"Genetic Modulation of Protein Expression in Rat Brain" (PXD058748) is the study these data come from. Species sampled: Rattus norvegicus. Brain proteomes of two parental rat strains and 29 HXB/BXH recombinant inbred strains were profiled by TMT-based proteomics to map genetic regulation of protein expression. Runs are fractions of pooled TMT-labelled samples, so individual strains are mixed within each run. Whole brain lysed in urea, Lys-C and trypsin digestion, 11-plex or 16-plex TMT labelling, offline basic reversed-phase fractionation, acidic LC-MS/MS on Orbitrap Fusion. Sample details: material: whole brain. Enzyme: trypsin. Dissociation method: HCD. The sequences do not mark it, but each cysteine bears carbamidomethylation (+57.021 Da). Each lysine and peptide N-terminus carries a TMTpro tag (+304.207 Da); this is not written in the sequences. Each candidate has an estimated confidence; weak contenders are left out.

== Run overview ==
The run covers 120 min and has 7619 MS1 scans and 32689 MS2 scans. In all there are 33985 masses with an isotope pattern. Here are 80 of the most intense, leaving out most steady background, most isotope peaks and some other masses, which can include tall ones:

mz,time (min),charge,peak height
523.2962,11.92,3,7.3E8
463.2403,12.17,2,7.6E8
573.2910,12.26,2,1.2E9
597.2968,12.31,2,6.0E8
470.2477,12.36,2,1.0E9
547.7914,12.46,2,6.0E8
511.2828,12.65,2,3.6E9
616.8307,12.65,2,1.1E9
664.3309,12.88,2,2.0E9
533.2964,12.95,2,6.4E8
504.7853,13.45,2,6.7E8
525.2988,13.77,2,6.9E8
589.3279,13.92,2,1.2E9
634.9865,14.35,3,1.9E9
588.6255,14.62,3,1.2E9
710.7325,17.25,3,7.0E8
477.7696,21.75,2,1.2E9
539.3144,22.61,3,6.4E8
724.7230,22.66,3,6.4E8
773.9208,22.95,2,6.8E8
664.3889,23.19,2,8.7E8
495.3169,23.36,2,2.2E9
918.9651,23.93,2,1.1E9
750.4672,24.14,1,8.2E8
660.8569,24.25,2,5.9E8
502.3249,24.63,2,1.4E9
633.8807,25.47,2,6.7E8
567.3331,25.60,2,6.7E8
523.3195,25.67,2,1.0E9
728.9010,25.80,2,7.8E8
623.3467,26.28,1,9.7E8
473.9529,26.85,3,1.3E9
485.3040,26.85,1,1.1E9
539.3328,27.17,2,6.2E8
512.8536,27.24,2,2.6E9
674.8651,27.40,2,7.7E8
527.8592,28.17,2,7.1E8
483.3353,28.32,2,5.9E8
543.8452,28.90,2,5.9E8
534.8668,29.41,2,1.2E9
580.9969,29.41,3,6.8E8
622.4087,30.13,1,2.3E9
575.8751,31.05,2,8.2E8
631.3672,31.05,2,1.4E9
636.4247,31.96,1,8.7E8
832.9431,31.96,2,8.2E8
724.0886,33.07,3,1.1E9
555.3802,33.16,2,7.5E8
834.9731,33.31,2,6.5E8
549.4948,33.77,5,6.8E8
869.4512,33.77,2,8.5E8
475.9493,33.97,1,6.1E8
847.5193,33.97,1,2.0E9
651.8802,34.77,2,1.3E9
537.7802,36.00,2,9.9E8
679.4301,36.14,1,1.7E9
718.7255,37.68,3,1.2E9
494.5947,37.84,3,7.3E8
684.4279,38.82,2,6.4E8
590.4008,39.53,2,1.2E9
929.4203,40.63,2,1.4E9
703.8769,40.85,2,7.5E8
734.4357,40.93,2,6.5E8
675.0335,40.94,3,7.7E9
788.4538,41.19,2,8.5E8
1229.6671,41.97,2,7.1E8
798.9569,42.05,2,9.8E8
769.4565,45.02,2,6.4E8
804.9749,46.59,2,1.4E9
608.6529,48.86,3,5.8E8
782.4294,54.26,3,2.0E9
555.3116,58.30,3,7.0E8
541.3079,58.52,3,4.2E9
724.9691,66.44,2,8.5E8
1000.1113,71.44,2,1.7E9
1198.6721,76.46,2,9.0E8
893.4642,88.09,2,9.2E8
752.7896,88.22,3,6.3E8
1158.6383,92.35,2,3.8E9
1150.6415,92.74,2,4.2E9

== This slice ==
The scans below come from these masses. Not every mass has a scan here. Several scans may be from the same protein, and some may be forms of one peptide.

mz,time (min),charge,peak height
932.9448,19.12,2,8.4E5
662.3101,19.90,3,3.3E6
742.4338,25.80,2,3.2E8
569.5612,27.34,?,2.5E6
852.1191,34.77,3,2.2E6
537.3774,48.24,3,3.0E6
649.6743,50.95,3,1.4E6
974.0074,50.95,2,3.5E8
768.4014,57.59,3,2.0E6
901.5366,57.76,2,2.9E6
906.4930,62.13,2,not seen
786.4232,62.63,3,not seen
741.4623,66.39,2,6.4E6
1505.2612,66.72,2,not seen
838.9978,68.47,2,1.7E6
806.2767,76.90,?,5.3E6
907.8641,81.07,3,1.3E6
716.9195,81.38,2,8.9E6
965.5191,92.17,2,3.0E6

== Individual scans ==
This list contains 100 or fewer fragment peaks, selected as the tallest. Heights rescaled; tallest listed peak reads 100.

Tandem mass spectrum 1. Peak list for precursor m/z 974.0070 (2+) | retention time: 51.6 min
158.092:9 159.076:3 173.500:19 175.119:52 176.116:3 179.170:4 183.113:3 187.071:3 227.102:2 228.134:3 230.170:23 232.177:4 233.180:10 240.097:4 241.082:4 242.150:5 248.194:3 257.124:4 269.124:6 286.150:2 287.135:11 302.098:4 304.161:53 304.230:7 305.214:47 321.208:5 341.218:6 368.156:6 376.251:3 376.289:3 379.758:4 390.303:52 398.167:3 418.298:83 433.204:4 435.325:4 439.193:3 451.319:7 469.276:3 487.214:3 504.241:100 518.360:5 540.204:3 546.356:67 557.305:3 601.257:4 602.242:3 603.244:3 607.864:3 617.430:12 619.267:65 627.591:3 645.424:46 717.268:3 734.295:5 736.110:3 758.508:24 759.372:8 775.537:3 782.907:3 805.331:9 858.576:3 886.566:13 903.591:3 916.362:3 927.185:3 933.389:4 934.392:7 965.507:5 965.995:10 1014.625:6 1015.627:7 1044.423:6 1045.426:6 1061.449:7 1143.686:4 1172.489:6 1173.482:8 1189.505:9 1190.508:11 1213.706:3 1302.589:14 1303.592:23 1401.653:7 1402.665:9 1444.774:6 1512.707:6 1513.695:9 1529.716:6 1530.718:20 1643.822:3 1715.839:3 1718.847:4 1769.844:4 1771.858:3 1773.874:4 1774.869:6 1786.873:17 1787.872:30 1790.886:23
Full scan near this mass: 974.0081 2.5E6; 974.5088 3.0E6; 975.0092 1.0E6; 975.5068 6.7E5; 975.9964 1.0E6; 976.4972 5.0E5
Interpretation: IQVLQQQADDAEER (prob. 99%)
From: Isoform 3 of Tropomyosin alpha-3 chain (Tpm3, Q63610-3) (or a close relative)
Fragment assignments: y4 = 504.241, b1 = 418.298, b2 = 546.356, y5 = 619.267, y2 = 304.161, a1 = 390.303, y1 = 175.119, cleaved tag = 305.214, b3 = 645.424, b4 = 758.508, y11 = 1302.589, b5 = 886.566, a3 = 617.430, y2-NH3 = 287.135, y10 isotope = 1190.508, y12 isotope = 1402.665, y1-NH3 = 158.092, y10 = 1189.505, y7 = 805.331, y9 = 1061.449, y12 = 1401.653, b6 isotope = 1015.627, y13 = 1529.716, y9-NH3 isotope = 1045.426, b6 = 1014.625, int QVL = 341.218, y10-NH3 = 1172.489, y9-NH3 = 1044.423, int LQ = 242.150, y6 = 734.295, a2 = 518.360, int QQ = 257.124, int ADD = 302.098, y8 = 933.389, y5-H2O = 601.257, y3 = 433.204, y8-NH3 = 916.362, a5 = 858.576, int QV = 228.134, y6-NH3 = 717.268, int QVLQ = 469.276, int AD-CO = 159.076, y5-NH3 = 602.242, int AD = 187.071, y4-NH3 = 487.214, y2-H2O = 286.150

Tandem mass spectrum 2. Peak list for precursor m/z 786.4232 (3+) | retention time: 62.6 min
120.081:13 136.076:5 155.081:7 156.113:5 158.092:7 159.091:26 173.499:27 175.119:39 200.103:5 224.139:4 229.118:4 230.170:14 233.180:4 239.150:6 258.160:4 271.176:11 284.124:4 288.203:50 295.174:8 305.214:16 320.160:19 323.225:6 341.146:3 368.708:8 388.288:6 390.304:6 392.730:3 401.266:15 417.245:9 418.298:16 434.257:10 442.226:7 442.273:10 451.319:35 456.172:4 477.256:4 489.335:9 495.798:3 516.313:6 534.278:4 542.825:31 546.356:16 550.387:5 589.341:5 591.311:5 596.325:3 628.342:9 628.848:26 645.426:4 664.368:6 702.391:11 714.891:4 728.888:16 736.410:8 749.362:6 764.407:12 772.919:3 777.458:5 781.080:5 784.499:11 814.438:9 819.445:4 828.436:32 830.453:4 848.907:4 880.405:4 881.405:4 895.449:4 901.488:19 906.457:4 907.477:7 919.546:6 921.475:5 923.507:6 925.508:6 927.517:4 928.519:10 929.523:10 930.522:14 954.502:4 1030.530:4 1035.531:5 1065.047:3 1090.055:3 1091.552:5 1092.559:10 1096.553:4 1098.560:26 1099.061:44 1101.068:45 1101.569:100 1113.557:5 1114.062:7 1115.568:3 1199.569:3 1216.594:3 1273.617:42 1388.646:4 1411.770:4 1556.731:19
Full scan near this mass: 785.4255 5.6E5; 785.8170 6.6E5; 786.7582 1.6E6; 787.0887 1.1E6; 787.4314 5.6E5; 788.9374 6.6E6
Interpretation: LQVRPADGDAEAQWVEIR (prob. 99%)
From: D-aminoacyl-tRNA deacylase 2 (Dtd2, A6HBI1)
Fragment assignments: y9 = 1101.569, y2 = 288.203, y11 = 1273.617, y1 = 175.119, b13++ = 828.436, b7++ = 542.825, Imm-W = 159.091, b9++ = 628.848, y14 = 1556.731, y7 = 901.488, b11++ = 728.888, cleaved tag = 305.214, b2 = 546.356, b1 = 418.298, b4++ = 401.266, b12++ = 764.407, b4-NH3 = 784.499, y5 = 702.391, y2-NH3 = 271.176, y3 = 417.245, y1-NH3 = 158.092, y4 = 516.313, b10++ = 664.368, a1 = 390.304, b16++ = 1035.531, b14++ = 921.475, int AQ = 200.103, y8 = 1030.530, int VE = 229.118, y16++ = 906.457, int PAD = 284.124, int PADGD = 456.172, b3 = 645.426, y6 = 830.453, y12 = 1388.646, y10-NH3 = 1199.569, y10 = 1216.594, int PADG = 341.146

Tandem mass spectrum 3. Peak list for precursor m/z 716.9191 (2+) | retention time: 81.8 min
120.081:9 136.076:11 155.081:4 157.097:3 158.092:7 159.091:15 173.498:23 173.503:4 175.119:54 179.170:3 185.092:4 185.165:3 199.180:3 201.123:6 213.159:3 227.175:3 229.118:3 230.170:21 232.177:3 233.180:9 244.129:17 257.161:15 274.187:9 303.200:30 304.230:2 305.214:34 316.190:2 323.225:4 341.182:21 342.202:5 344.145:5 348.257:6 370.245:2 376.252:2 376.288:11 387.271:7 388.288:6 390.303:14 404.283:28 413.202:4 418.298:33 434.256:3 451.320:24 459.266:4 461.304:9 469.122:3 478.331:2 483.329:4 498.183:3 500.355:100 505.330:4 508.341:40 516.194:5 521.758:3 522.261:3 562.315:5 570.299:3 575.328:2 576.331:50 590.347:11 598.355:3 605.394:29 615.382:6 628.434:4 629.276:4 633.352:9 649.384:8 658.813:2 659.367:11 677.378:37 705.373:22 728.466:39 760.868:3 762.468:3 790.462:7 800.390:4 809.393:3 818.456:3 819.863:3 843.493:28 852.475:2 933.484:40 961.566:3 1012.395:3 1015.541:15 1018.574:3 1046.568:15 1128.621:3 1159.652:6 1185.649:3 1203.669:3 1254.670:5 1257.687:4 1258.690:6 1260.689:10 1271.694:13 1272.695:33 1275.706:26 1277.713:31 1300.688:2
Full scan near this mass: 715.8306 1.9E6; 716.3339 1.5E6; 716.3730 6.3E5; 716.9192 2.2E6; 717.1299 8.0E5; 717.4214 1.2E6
Interpretation: LGDDIDLIVR (prob. 99%)
From: Eukaryotic translation initiation factor 3 subunit D (Eif3d, Q6AYK8)
Fragment assignments: y4 = 500.355, y1 = 175.119, b6 = 933.484, y6 = 728.466, a4 = 677.378, cleaved tag = 305.214, b1 = 418.298, y7 = 843.493, b4 = 705.373, y9 = 1015.541, b7 = 1046.568, y2-NH3 = 257.161, a1 = 390.303, b3 = 590.347, y2 = 274.187, y3 = 387.271, a5 = 790.462, y1-NH3 = 158.092, y5 = 615.382, b8 = 1159.652, int DDI = 344.145, int IDL = 342.202, y4-NH3 = 483.329, y5-NH3 = 598.355, b5 = 818.456, a7 = 1018.574, y3-NH3 = 370.245

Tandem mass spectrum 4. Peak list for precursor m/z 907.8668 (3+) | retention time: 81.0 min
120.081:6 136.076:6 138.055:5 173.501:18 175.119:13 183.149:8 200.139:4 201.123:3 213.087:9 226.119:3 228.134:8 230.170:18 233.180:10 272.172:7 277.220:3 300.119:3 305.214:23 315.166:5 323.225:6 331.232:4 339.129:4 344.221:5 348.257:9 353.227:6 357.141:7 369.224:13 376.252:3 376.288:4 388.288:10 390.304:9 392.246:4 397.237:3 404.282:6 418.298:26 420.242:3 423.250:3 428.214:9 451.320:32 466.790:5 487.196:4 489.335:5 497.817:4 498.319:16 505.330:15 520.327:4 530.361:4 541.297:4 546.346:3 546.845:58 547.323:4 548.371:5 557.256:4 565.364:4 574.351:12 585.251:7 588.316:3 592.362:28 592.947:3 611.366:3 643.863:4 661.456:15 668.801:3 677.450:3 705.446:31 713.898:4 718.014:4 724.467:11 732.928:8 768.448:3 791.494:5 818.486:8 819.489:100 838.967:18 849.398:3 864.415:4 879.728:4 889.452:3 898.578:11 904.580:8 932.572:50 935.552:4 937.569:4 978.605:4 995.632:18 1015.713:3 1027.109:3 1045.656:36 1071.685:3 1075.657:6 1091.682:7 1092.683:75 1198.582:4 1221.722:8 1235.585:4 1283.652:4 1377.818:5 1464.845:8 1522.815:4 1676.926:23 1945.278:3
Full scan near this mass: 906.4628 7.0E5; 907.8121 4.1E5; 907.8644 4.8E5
Interpretation: LSSLNIIPDSGVEPPPKPPR (prob. 99%)
From: [F-actin]-monooxygenase MICAL1 (Mical1, D3ZBP4)
Fragment assignments: b5 = 819.489, y7 = 1092.683, y7++ = 546.845, b6 = 932.572, b7 = 1045.656, b4 = 705.446, b3 = 592.362, b1 = 418.298, y13 = 1676.926, cleaved tag = 305.214, y6 = 995.632, y13++ = 838.967, y6++ = 498.319, b2 = 505.330, y1 = 175.119, y3 = 369.224, b3-H2O = 574.351, y5 = 898.578, int PPPK = 724.467, int PD = 213.087, a1 = 390.304, y11++ = 732.928, int LN = 228.134, a6 = 904.580, y11 = 1464.845, y8 = 1221.722, int PDSG = 357.141, y2 = 272.172, int PDSGVE = 585.251, y7-NH3 = 1075.657, a5 = 791.494, int SLN = 315.166, y10 = 1377.818, y6-NH3 = 978.605, int LN-CO = 200.139, int PK = 530.361, int SL = 201.123, int PDS = 300.119, y8++ = 611.366, a4 = 677.450

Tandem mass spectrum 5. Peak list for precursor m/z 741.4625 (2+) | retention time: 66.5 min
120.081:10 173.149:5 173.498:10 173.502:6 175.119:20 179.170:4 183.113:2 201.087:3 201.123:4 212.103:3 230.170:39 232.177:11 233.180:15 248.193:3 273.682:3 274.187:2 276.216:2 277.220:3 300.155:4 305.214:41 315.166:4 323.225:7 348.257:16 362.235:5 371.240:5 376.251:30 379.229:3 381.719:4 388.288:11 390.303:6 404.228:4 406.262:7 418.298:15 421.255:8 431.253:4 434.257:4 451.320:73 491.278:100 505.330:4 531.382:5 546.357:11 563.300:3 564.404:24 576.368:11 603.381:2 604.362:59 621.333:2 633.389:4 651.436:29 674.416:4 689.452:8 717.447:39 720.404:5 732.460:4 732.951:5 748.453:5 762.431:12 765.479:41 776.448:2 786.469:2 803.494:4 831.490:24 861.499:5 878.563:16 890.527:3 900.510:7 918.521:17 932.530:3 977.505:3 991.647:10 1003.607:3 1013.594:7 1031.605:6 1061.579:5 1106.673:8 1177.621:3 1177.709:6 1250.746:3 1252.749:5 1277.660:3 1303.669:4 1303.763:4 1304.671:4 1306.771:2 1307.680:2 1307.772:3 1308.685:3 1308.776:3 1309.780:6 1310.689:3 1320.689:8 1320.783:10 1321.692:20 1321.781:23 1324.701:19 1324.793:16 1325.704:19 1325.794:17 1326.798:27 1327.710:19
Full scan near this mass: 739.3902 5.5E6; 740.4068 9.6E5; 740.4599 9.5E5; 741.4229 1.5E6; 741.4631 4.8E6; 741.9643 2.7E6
Interpretation: ADIINSLK (prob. 99%)
From: Damage-control phosphatase ARMT1 (Armt1, Q6AYT5)
Fragment assignments: b2 = 491.278, y1 = 451.320, b3 = 604.362, cleaved tag = 305.214, y4 = 765.479, b4 = 717.447, b1 = 376.251, y3 = 651.436, b5 = 831.490, y2 = 564.404, b6 = 918.521, a1 = 348.257, y5 = 878.563, a3 = 576.368, y6 = 991.647, a4 = 689.452, y7 = 1106.673, b6-H2O = 900.510, b7-H2O = 1013.594, b7 = 1031.605, precursor-NH3++ = 732.951, y4-NH3 = 748.453, precursor-H2O++ = 732.460, int SL = 201.123, a5 = 803.494, int INS = 315.166, a7 = 1003.607, a6 = 890.527, int SL-H2O = 183.113

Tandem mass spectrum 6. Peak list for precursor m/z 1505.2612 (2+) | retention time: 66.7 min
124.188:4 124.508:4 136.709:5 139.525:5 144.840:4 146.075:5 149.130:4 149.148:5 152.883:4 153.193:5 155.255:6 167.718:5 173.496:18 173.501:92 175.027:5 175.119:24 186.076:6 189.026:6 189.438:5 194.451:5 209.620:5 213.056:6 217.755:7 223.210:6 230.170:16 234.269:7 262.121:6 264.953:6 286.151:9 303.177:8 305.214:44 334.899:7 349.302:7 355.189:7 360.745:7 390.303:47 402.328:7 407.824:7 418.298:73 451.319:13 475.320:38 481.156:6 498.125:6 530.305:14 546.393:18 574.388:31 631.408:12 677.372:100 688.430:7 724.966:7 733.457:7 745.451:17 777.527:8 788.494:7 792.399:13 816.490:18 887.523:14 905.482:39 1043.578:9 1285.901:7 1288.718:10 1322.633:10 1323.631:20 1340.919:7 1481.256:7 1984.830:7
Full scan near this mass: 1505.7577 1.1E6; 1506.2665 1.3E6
Interpretation: IGVGGGAASSVQVQGDNTSDLDFGAVQR (prob. 99%)
From: Phosphoribosylformylglycinamidine synthase (Pfas, D4AB17)
Fragment assignments: y6 = 677.372, b1 = 418.298, a1 = 390.303, cleaved tag = 305.214, y8 = 905.482, b2 = 475.320, b3 = 574.388, y1 = 175.119, b7 = 816.490, a3 = 546.393, b6 = 745.451, b8 = 887.523, y5 = 530.305, y7 = 792.399, b4 = 631.408, y12 = 1322.633, b12 = 1288.718, b10-H2O = 1043.578, y2-NH3 = 286.151, y2 = 303.177, b5 = 688.430, a7 = 788.494

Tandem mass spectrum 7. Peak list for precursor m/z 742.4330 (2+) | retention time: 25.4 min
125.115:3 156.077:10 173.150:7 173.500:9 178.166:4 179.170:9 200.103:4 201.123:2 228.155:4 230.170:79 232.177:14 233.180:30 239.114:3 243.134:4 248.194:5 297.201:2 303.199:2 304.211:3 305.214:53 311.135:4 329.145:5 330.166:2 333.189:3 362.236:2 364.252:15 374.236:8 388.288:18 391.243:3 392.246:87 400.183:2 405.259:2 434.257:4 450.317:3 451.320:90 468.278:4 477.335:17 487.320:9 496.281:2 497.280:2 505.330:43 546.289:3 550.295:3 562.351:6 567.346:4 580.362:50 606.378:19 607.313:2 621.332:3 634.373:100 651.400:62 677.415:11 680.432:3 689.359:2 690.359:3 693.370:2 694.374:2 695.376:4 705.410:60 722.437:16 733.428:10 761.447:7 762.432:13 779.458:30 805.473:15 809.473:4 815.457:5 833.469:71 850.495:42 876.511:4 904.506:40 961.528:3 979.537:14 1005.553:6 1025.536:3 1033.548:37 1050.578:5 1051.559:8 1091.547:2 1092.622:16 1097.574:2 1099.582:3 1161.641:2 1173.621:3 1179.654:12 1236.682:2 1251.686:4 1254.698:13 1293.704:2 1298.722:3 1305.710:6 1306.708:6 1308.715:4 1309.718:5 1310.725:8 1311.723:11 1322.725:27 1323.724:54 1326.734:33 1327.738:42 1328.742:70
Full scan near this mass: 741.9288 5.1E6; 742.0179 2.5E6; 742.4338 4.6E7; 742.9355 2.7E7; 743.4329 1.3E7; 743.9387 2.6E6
Interpretation: SLEAQAEK (prob. 99%)
From: Isoform 3 of Tropomyosin alpha-3 chain (Tpm3, Q63610-3) (or a close relative)
Fragment assignments: b3 = 634.373, y1 = 451.320, b1 = 392.246, b5 = 833.469, y3 = 651.400, b4 = 705.410, cleaved tag = 305.214, y2 = 580.362, b2 = 505.330, y5 = 850.495, b6 = 904.506, b7 = 1033.548, y4 = 779.458, a3 = 606.378, a2 = 477.335, y7 = 1092.622, a1 = 364.252, a5 = 805.473, y6 = 979.537, y4-NH3 = 762.432, a4 = 677.415, precursor-H2O++ = 733.428, b2-H2O = 487.320, y4-H2O = 761.447, y2-H2O = 562.351, a7 = 1005.553, b5-H2O = 815.457, int EAQ = 329.145, int LE = 243.134, int AQ = 200.103, a6 = 876.511, int EAQ-H2O = 311.135, y6-H2O = 961.528, int EAQA = 400.183

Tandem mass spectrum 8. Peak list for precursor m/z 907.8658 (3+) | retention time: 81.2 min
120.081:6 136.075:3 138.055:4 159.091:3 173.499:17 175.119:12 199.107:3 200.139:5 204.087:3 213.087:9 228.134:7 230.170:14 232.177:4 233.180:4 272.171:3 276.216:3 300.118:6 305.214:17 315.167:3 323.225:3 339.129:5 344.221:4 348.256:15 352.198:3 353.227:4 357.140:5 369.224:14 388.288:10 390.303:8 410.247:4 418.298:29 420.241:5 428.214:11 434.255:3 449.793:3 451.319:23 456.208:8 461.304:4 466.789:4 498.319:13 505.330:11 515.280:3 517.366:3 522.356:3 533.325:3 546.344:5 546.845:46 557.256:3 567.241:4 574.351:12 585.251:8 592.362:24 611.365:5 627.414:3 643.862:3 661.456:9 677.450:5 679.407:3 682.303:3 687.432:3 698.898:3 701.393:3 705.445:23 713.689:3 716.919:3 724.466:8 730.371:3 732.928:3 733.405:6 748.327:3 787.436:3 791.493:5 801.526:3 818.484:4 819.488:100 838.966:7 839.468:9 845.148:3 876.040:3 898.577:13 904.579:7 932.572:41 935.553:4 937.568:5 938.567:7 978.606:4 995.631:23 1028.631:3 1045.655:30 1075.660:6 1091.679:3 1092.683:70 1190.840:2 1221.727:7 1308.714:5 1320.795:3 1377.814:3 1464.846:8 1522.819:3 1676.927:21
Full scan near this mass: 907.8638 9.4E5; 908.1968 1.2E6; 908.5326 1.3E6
The same precursor as scan 4 and at about the same time. The peaks in common include that scan's y7++, y8, y8++, y10, y11, y11++, y13 and y13++.
Interpretation: LSSLNIIPDSGVEPPPKPPR (prob. 99%)
From: [F-actin]-monooxygenase MICAL1 (Mical1, D3ZBP4)
Fragment assignments: b5 = 819.488, y7 = 1092.683, y7++ = 546.845, b6 = 932.572, b7 = 1045.655, b1 = 418.298, b3 = 592.362, b4 = 705.445, y6 = 995.631, y13 = 1676.927, cleaved tag = 305.214, y3 = 369.224, y6++ = 498.319, y5 = 898.577, y1 = 175.119, b3-H2O = 574.351, b2 = 505.330, int PD = 213.087, y13++ isotope = 839.468, int PPPK = 724.466, int PDSGVE = 585.251, int PDSGV = 456.208, y11 = 1464.846, a1 = 390.303, int LN = 228.134, y8 = 1221.727, a6 = 904.579, y13++ = 838.966, y7-NH3 = 1075.660, int PDS = 300.118, y8++ = 611.365, a4 = 677.450, int LN-CO = 200.139, int PDSG = 357.140, a5 = 791.493, y6-NH3 = 978.606, y5++ = 449.793, int PPK = 627.414, y11++ = 732.928, y10 = 1377.814, b7-NH3 = 1028.631, y9 = 1320.795, int SLN = 315.167, b4-H2O = 687.432, y2 = 272.171, y4 = 801.526, y3-NH3 = 352.198

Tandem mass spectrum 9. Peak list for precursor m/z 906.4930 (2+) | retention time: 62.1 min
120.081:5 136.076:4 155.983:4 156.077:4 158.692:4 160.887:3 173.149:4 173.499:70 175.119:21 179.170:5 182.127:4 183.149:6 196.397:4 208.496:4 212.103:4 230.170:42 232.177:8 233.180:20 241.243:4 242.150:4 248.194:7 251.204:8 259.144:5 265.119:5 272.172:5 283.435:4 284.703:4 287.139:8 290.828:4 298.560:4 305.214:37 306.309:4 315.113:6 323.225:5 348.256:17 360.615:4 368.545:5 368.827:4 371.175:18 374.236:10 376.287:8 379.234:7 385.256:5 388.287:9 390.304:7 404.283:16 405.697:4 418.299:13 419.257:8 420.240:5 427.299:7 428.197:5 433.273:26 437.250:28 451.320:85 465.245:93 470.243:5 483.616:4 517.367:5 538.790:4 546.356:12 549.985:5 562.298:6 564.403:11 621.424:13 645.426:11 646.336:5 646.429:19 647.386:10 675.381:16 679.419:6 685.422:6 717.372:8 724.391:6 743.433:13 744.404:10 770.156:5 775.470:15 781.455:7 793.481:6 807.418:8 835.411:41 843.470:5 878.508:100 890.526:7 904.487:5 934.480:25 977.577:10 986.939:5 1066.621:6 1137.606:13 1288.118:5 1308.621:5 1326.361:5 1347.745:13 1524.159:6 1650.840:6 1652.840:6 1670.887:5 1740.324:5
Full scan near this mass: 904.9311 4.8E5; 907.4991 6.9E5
Interpretation: CPICVPCGLK (prob. 99%)
From: Exportin-5 (Xpo5, A0A8I6AKL8)
Fragment assignments: y5 = 878.508, b1 = 465.245, y1 = 451.320, b4 = 835.411, cleaved tag = 305.214, a1 = 437.250, b5 = 934.480, int PIC = 371.175, b3 = 675.381, y9 = 1347.745, y7 = 1137.606, y3 = 621.424, y2 = 564.403, a3 = 647.386, y6 = 977.577, a4 = 807.418, y4 = 781.455, int PCG = 315.113, b2 = 562.298, int PCGL = 428.197, int PICV = 470.243

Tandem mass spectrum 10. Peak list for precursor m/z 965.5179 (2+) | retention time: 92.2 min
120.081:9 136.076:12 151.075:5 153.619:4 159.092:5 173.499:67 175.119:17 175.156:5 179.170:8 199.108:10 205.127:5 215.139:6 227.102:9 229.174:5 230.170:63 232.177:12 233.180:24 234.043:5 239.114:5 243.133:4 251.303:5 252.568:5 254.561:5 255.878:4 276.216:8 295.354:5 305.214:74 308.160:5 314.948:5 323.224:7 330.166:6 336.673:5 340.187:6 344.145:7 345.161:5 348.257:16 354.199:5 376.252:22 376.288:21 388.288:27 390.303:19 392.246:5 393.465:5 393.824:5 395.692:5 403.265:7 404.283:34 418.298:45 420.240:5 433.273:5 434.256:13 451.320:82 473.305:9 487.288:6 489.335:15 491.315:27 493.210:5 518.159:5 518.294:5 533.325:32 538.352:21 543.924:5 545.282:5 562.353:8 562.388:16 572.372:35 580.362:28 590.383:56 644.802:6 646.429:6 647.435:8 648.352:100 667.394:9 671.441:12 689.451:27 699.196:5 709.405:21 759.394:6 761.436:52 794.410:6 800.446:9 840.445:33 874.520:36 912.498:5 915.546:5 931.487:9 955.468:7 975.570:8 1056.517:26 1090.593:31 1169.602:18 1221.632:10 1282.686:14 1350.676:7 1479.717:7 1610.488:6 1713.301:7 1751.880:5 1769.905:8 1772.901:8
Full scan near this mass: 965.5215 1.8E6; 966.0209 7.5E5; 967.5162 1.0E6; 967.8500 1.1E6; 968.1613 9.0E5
Interpretation: LDDILTDMEEK (prob. 99%)
From: 5-phosphohydroxy-L-lysine phospho-lyase (Phykpl, A0A8J8XD81)
Fragment assignments: b3 = 648.352, y1 = 451.320, cleaved tag = 305.214, b4 = 761.436, b1 = 418.298, b5 = 874.520, y4 = 840.445, b2 = 533.325, b7 = 1090.593, y2 = 580.362, y6 = 1056.517, y3 = 709.405, a1 = 390.303, y7 = 1169.602, y8 = 1282.686, b8 = 1221.632, y2-H2O = 562.353, b6 = 975.570, b9 = 1350.676, y5 = 955.468, int DDI = 344.145, b10 = 1479.717, int LTD = 330.166

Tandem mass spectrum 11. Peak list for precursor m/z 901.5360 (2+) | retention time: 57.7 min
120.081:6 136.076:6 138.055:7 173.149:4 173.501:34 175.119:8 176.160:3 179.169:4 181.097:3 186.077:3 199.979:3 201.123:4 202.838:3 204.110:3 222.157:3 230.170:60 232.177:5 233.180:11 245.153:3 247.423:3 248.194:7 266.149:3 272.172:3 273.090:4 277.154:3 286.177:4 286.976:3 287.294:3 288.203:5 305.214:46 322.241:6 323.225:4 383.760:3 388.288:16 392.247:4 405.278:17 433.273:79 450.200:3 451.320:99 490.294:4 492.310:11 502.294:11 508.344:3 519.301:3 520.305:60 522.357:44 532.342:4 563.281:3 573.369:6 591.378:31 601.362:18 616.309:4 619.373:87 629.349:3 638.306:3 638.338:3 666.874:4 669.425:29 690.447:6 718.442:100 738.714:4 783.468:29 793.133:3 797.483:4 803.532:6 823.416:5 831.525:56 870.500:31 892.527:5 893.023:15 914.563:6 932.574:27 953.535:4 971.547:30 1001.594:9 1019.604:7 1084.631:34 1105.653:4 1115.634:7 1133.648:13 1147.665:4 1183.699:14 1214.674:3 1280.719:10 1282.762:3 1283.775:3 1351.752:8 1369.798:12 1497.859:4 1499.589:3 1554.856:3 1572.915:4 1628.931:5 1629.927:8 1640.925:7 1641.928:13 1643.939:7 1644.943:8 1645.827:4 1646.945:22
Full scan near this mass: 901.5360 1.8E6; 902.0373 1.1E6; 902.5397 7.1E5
Interpretation: QSVVLTSNFAK (prob. 99%)
From: ADAM metallopeptidase domain 11 (Adam11, D4A6U1)
Fragment assignments: b4 = 718.442, y1 = 451.320, b3 = 619.373, b1 = 433.273, b2 = 520.305, b5 = 831.525, cleaved tag = 305.214, y2 = 522.357, y7 = 1084.631, y5 = 870.500, a3 = 591.378, y6 = 971.547, y4 = 783.468, y3 = 669.425, b6 = 932.574, b3-H2O = 601.362, a1 = 405.278, precursor-NH3++ = 893.023, y8 = 1183.699, b8 = 1133.648, y10 = 1369.798, b2-H2O = 502.294, a2 = 492.310, b9 = 1280.719, b7-H2O = 1001.594, b10 = 1351.752, b7 = 1019.604, b8-H2O = 1115.634, b6-H2O = 914.563, Imm-F = 120.081, a5 = 803.532, a4 = 690.447, precursor-H2O++ = 892.527, y6-H2O = 953.535, a8 = 1105.653, int SVV = 286.177, int TSNF = 450.200, y9 isotope = 1283.775, y9 = 1282.762

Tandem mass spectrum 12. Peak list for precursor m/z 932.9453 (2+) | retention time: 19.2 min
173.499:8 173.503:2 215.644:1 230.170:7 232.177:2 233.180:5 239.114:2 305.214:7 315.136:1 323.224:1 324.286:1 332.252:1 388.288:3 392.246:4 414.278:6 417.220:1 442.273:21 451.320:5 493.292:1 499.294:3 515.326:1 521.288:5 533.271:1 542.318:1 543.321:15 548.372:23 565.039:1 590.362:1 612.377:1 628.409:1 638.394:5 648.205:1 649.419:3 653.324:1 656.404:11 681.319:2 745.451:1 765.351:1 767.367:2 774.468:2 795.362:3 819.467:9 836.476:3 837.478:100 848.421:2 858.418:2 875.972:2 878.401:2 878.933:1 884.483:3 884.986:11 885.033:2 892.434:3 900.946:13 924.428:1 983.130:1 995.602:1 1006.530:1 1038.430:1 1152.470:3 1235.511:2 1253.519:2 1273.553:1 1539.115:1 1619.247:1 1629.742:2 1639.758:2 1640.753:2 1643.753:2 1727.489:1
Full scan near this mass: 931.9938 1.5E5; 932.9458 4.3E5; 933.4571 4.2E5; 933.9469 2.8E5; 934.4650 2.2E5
Interpretation: SECNM(ox)CNTPK (prob. 90%)
From: Zinc finger Ran-binding domain-containing protein 2 (Zranb2, O35986)
Fragment assignments: y2 = 548.372, precursor-CH4SO++ = 900.946, cleaved tag = 305.214, y1 = 451.320, b2 = 521.288, b1 = 392.246, b7-CH4SO = 1152.470, y3 = 649.419, b4 = 795.362, a4 = 767.367, b3 = 681.319, b5-CH4SO = 878.401, b8-CH4SO = 1253.519, b6-CH4SO = 1038.430, y6-CH4SO = 1006.530, y4-H2O = 745.451, a2 = 493.292, a3 = 653.324, precursor-NH3++ = 924.428

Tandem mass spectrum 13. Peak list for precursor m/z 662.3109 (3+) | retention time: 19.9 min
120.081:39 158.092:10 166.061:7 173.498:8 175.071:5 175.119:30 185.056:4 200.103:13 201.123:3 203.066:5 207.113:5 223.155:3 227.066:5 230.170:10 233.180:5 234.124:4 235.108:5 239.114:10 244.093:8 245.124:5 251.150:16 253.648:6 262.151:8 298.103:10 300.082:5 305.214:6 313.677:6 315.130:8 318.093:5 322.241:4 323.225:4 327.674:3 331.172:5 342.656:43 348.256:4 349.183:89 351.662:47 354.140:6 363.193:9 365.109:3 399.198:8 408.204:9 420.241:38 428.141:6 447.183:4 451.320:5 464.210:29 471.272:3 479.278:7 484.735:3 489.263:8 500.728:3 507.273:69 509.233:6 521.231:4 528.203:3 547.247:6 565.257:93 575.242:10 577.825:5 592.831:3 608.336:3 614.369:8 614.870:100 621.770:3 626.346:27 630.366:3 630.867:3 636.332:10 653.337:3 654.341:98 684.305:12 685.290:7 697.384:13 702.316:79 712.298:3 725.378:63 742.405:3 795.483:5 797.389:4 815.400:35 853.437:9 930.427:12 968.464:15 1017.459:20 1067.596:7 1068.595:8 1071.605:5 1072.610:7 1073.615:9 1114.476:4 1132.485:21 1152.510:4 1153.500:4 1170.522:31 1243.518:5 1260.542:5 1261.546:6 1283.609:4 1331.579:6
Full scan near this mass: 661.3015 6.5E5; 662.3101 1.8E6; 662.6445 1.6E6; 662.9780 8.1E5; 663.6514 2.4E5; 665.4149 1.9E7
Interpretation: DSFAQDSDIHTDSSR (prob. 99%)
From: Acyl-CoA-binding domain-containing protein 5 (Acbd5, A0FKI7)
Fragment assignments: b3 = 654.341, y5 = 565.257, y3 = 349.183, y6 = 702.316, b2 = 507.273, b4 = 725.378, y6++ = 351.662, y6-H2O++ = 342.656, Imm-F = 120.081, b1 = 420.241, y7 = 815.400, b8 = 1170.522, y1 = 175.119, y4 = 464.210, a3 = 626.346, y10 = 1132.485, y9 = 1017.459, int IH = 251.150, b6 = 968.464, int AQ = 200.103, a4 = 697.384, y6-H2O = 684.305, y8 = 930.427, b3-H2O = 636.332, int HT = 239.114, y1-NH3 = 158.092, b5 = 853.437, y7++ = 408.204, y7-H2O++ = 399.198, int AQD = 315.130, b2-H2O = 489.263, int QD = 244.093, y2 = 262.151, y6-NH3 = 685.290, a2 = 479.278, y11 isotope = 1261.546, cleaved tag = 305.214, y12 = 1331.579, int HTD = 354.140, y5-H2O = 547.247, y9++ = 509.233, int DS = 203.066, y11-NH3 = 1243.518, y11 = 1260.542, int DSD = 318.093, y2-NH3 = 245.124, int SS = 175.071, int DSD-H2O = 300.082, int SF-CO = 207.113, y3-H2O = 331.172, int SF = 235.108, b9 = 1283.609, int DS-H2O = 185.056, y10-H2O = 1114.476, b8-NH3 = 1153.500, b8-H2O = 1152.510, y4-NH3 = 447.183, y7-H2O = 797.389, int IH-CO = 223.155, y11-H2O++ = 621.770

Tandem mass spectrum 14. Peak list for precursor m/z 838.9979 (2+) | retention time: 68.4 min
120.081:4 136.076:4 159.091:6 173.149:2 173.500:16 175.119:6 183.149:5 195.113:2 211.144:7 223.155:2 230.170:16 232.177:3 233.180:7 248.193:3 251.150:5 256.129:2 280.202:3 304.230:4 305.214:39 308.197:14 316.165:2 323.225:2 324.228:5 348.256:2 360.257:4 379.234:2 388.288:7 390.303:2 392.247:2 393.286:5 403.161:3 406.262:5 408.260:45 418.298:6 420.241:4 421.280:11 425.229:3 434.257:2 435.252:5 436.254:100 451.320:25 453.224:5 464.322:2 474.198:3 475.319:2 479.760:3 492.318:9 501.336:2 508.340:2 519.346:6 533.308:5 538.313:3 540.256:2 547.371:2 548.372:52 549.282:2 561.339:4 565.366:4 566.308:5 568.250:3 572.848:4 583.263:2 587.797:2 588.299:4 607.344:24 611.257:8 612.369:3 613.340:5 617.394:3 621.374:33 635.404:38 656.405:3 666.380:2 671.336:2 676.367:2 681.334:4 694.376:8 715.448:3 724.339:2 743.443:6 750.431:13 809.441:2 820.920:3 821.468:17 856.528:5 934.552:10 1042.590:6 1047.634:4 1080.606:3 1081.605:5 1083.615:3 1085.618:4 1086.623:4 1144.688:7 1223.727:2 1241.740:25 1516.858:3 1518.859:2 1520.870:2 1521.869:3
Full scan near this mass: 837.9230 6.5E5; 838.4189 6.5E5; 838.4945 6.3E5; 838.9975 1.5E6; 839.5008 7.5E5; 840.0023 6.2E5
Interpretation: MPPLIADSPK (prob. 99%)
From: 5'-AMP-activated protein kinase catalytic subunit alpha-2 (Prkaa2, Q09137)
Fragment assignments: b1 = 436.254, y2 = 548.372, a1 = 408.260, cleaved tag = 305.214, y3 = 635.404, y9++ = 621.374, y9 = 1241.740, y1 = 451.320, int PPLIAD = 607.344, y5 = 821.468, int PPL = 308.197, y4 = 750.431, int PPLI = 421.280, y6 = 934.552, int PPLIA = 492.318, int PL = 211.144, y8 = 1144.688, b4 = 743.443, b7 = 1042.590, b2 = 533.308, int PL-CO = 183.149, int PLI = 324.228, b5 = 856.528, y7 = 1047.634, y8++ = 572.848, y9-H2O++ = 612.369, y3-H2O = 617.394, a4 = 715.448, y9-H2O = 1223.727, int PP = 195.113

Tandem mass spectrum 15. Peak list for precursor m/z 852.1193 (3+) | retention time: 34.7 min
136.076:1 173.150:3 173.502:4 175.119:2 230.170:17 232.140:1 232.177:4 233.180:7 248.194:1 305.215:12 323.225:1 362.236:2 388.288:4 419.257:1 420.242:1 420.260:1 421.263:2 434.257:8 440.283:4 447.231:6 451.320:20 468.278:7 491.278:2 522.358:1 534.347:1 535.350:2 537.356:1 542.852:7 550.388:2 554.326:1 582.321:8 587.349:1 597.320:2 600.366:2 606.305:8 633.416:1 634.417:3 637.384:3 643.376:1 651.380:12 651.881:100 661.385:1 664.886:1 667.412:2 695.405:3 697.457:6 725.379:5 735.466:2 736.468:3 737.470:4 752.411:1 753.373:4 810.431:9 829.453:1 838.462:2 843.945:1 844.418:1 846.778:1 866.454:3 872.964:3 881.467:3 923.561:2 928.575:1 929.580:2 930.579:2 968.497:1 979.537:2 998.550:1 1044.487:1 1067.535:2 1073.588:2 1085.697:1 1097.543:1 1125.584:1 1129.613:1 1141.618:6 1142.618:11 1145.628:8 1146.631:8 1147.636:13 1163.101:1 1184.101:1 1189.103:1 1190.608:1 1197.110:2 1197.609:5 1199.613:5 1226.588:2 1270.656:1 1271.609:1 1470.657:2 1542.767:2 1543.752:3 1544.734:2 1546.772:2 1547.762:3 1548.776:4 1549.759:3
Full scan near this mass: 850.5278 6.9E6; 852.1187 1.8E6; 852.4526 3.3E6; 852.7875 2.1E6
Interpretation: YNLDASEEEDSNKK (prob. 99%)
From: Zinc finger Ran-binding domain-containing protein 2 (Zranb2, O35986)
Fragment assignments: y1 = 451.320, cleaved tag = 305.215, b4 = 810.431, b2 = 582.321, y4++ = 542.852, b1 = 468.278, a1 = 440.283, b5 = 881.467, b3 = 695.405, y10++ = 872.964, y5++ = 600.366, a3 = 667.412, b10 = 1470.657, b8 = 1226.588, b7 = 1097.543, a2 = 554.326, b6 = 968.497, y6++ = 664.886, Imm-Y = 136.076

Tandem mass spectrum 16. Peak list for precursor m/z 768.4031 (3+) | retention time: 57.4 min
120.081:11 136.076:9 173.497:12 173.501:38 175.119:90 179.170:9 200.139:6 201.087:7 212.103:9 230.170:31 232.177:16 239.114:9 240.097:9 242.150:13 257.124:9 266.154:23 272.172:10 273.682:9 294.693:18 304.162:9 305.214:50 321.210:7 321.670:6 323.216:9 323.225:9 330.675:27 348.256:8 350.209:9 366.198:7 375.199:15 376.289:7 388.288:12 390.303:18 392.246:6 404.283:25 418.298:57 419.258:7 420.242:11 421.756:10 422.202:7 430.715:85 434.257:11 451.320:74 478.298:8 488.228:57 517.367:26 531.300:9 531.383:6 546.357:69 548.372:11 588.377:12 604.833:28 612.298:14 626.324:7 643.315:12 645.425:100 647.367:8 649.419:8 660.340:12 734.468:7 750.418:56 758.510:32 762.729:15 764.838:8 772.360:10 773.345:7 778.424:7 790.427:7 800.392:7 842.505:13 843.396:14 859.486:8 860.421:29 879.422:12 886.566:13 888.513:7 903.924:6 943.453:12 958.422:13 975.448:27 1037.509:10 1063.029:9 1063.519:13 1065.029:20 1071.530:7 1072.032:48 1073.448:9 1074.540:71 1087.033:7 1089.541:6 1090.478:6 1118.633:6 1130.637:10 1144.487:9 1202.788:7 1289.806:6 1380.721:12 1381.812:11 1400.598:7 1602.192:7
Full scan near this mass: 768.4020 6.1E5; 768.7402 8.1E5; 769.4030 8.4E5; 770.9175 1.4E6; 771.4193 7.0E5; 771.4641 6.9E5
Relative to scan 1, this peptide measures about 356.19 Da heavier. The peaks in common include scan 1's b1, b2, b3, b4, b5, y1 and y2. Moved by the same mass: that scan's y4 to 860.421 (y7 here), y5 to 975.448 (y8 here), y6 to 1090.478 (y9 here).
Interpretation: IQVLQQQADDAEERAER (prob. 99%)
From: Isoform 3 of Tropomyosin alpha-3 chain (Tpm3, Q63610-3) (or a close relative)
Fragment assignments: b3 = 645.425, y1 = 175.119, y7++ = 430.715, b2 = 546.357, b1 = 418.298, y8++ = 488.228, cleaved tag = 305.214, b4 = 758.510, y7 = 860.421, y5++ = 330.675, y8 = 975.448, y4++ = 266.154, a1 = 390.303, y3 = 375.199, precursor-NH3+++ = 762.729, y7-NH3 = 843.396, int LQ = 242.150, y8-NH3 = 958.422, b5 = 886.566, y5-NH3 = 643.315, y5 = 660.340, y15++ = 879.422, y16++ = 943.453, y6-NH3 = 772.360, y10-NH3 = 1144.487, y9-NH3 = 1073.448, y2 = 304.162, int QQ = 257.124, y4 = 531.300, y13-NH3++ = 764.838, y12-NH3 = 1400.598, y7-NH3++ = 422.202, y13++ = 773.345, int AE = 201.087, y9 = 1090.478, y5-H2O++ = 321.670

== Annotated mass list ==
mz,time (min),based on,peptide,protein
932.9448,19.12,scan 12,SECNM(ox)CNTPK,Zranb2
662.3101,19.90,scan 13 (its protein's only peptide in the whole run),DSFAQDSDIHTDSSR,Acbd5 (rests on one peptide)
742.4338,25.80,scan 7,SLEAQAEK,Tpm3 (or a close relative)
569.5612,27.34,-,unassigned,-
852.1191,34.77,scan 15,YNLDASEEEDSNKK,Zranb2
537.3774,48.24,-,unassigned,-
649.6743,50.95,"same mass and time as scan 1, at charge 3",IQVLQQQADDAEER,Tpm3 (or a close relative)
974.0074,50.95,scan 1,IQVLQQQADDAEER,Tpm3 (or a close relative)
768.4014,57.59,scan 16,IQVLQQQADDAEERAER,Tpm3 (or a close relative)
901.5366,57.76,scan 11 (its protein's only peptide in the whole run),QSVVLTSNFAK,Adam11 (rests on one peptide)
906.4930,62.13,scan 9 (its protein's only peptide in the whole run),CPICVPCGLK,Xpo5 (rests on one peptide)
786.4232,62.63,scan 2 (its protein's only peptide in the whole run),LQVRPADGDAEAQWVEIR,Dtd2 (rests on one peptide)
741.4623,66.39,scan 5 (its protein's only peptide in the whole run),ADIINSLK,Armt1 (rests on one peptide)
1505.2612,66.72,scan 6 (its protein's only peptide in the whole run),IGVGGGAASSVQVQGDNTSDLDFGAVQR,Pfas (rests on one peptide)
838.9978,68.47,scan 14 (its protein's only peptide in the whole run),MPPLIADSPK,Prkaa2 (rests on one peptide)
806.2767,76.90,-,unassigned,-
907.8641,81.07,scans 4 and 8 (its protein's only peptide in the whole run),LSSLNIIPDSGVEPPPKPPR,Mical1 (rests on one peptide)
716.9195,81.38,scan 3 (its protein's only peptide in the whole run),LGDDIDLIVR,Eif3d (rests on one peptide)
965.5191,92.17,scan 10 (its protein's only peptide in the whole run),LDDILTDMEEK,Phykpl (rests on one peptide)

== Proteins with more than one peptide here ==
- Scans 1, 7 and 16: 3 peptides of Isoform 3 of Tropomyosin alpha-3 chain (Tpm3, Q63610-3). These scans cover residues 14-30 and 170-177 of its 247 residues. Each could also come from a close relative.
- Scans 12 and 15: 2 peptides of Zinc finger Ran-binding domain-containing protein 2 (Zranb2, O35986). These scans cover residues 83-92 and 183-196 of its 330 residues.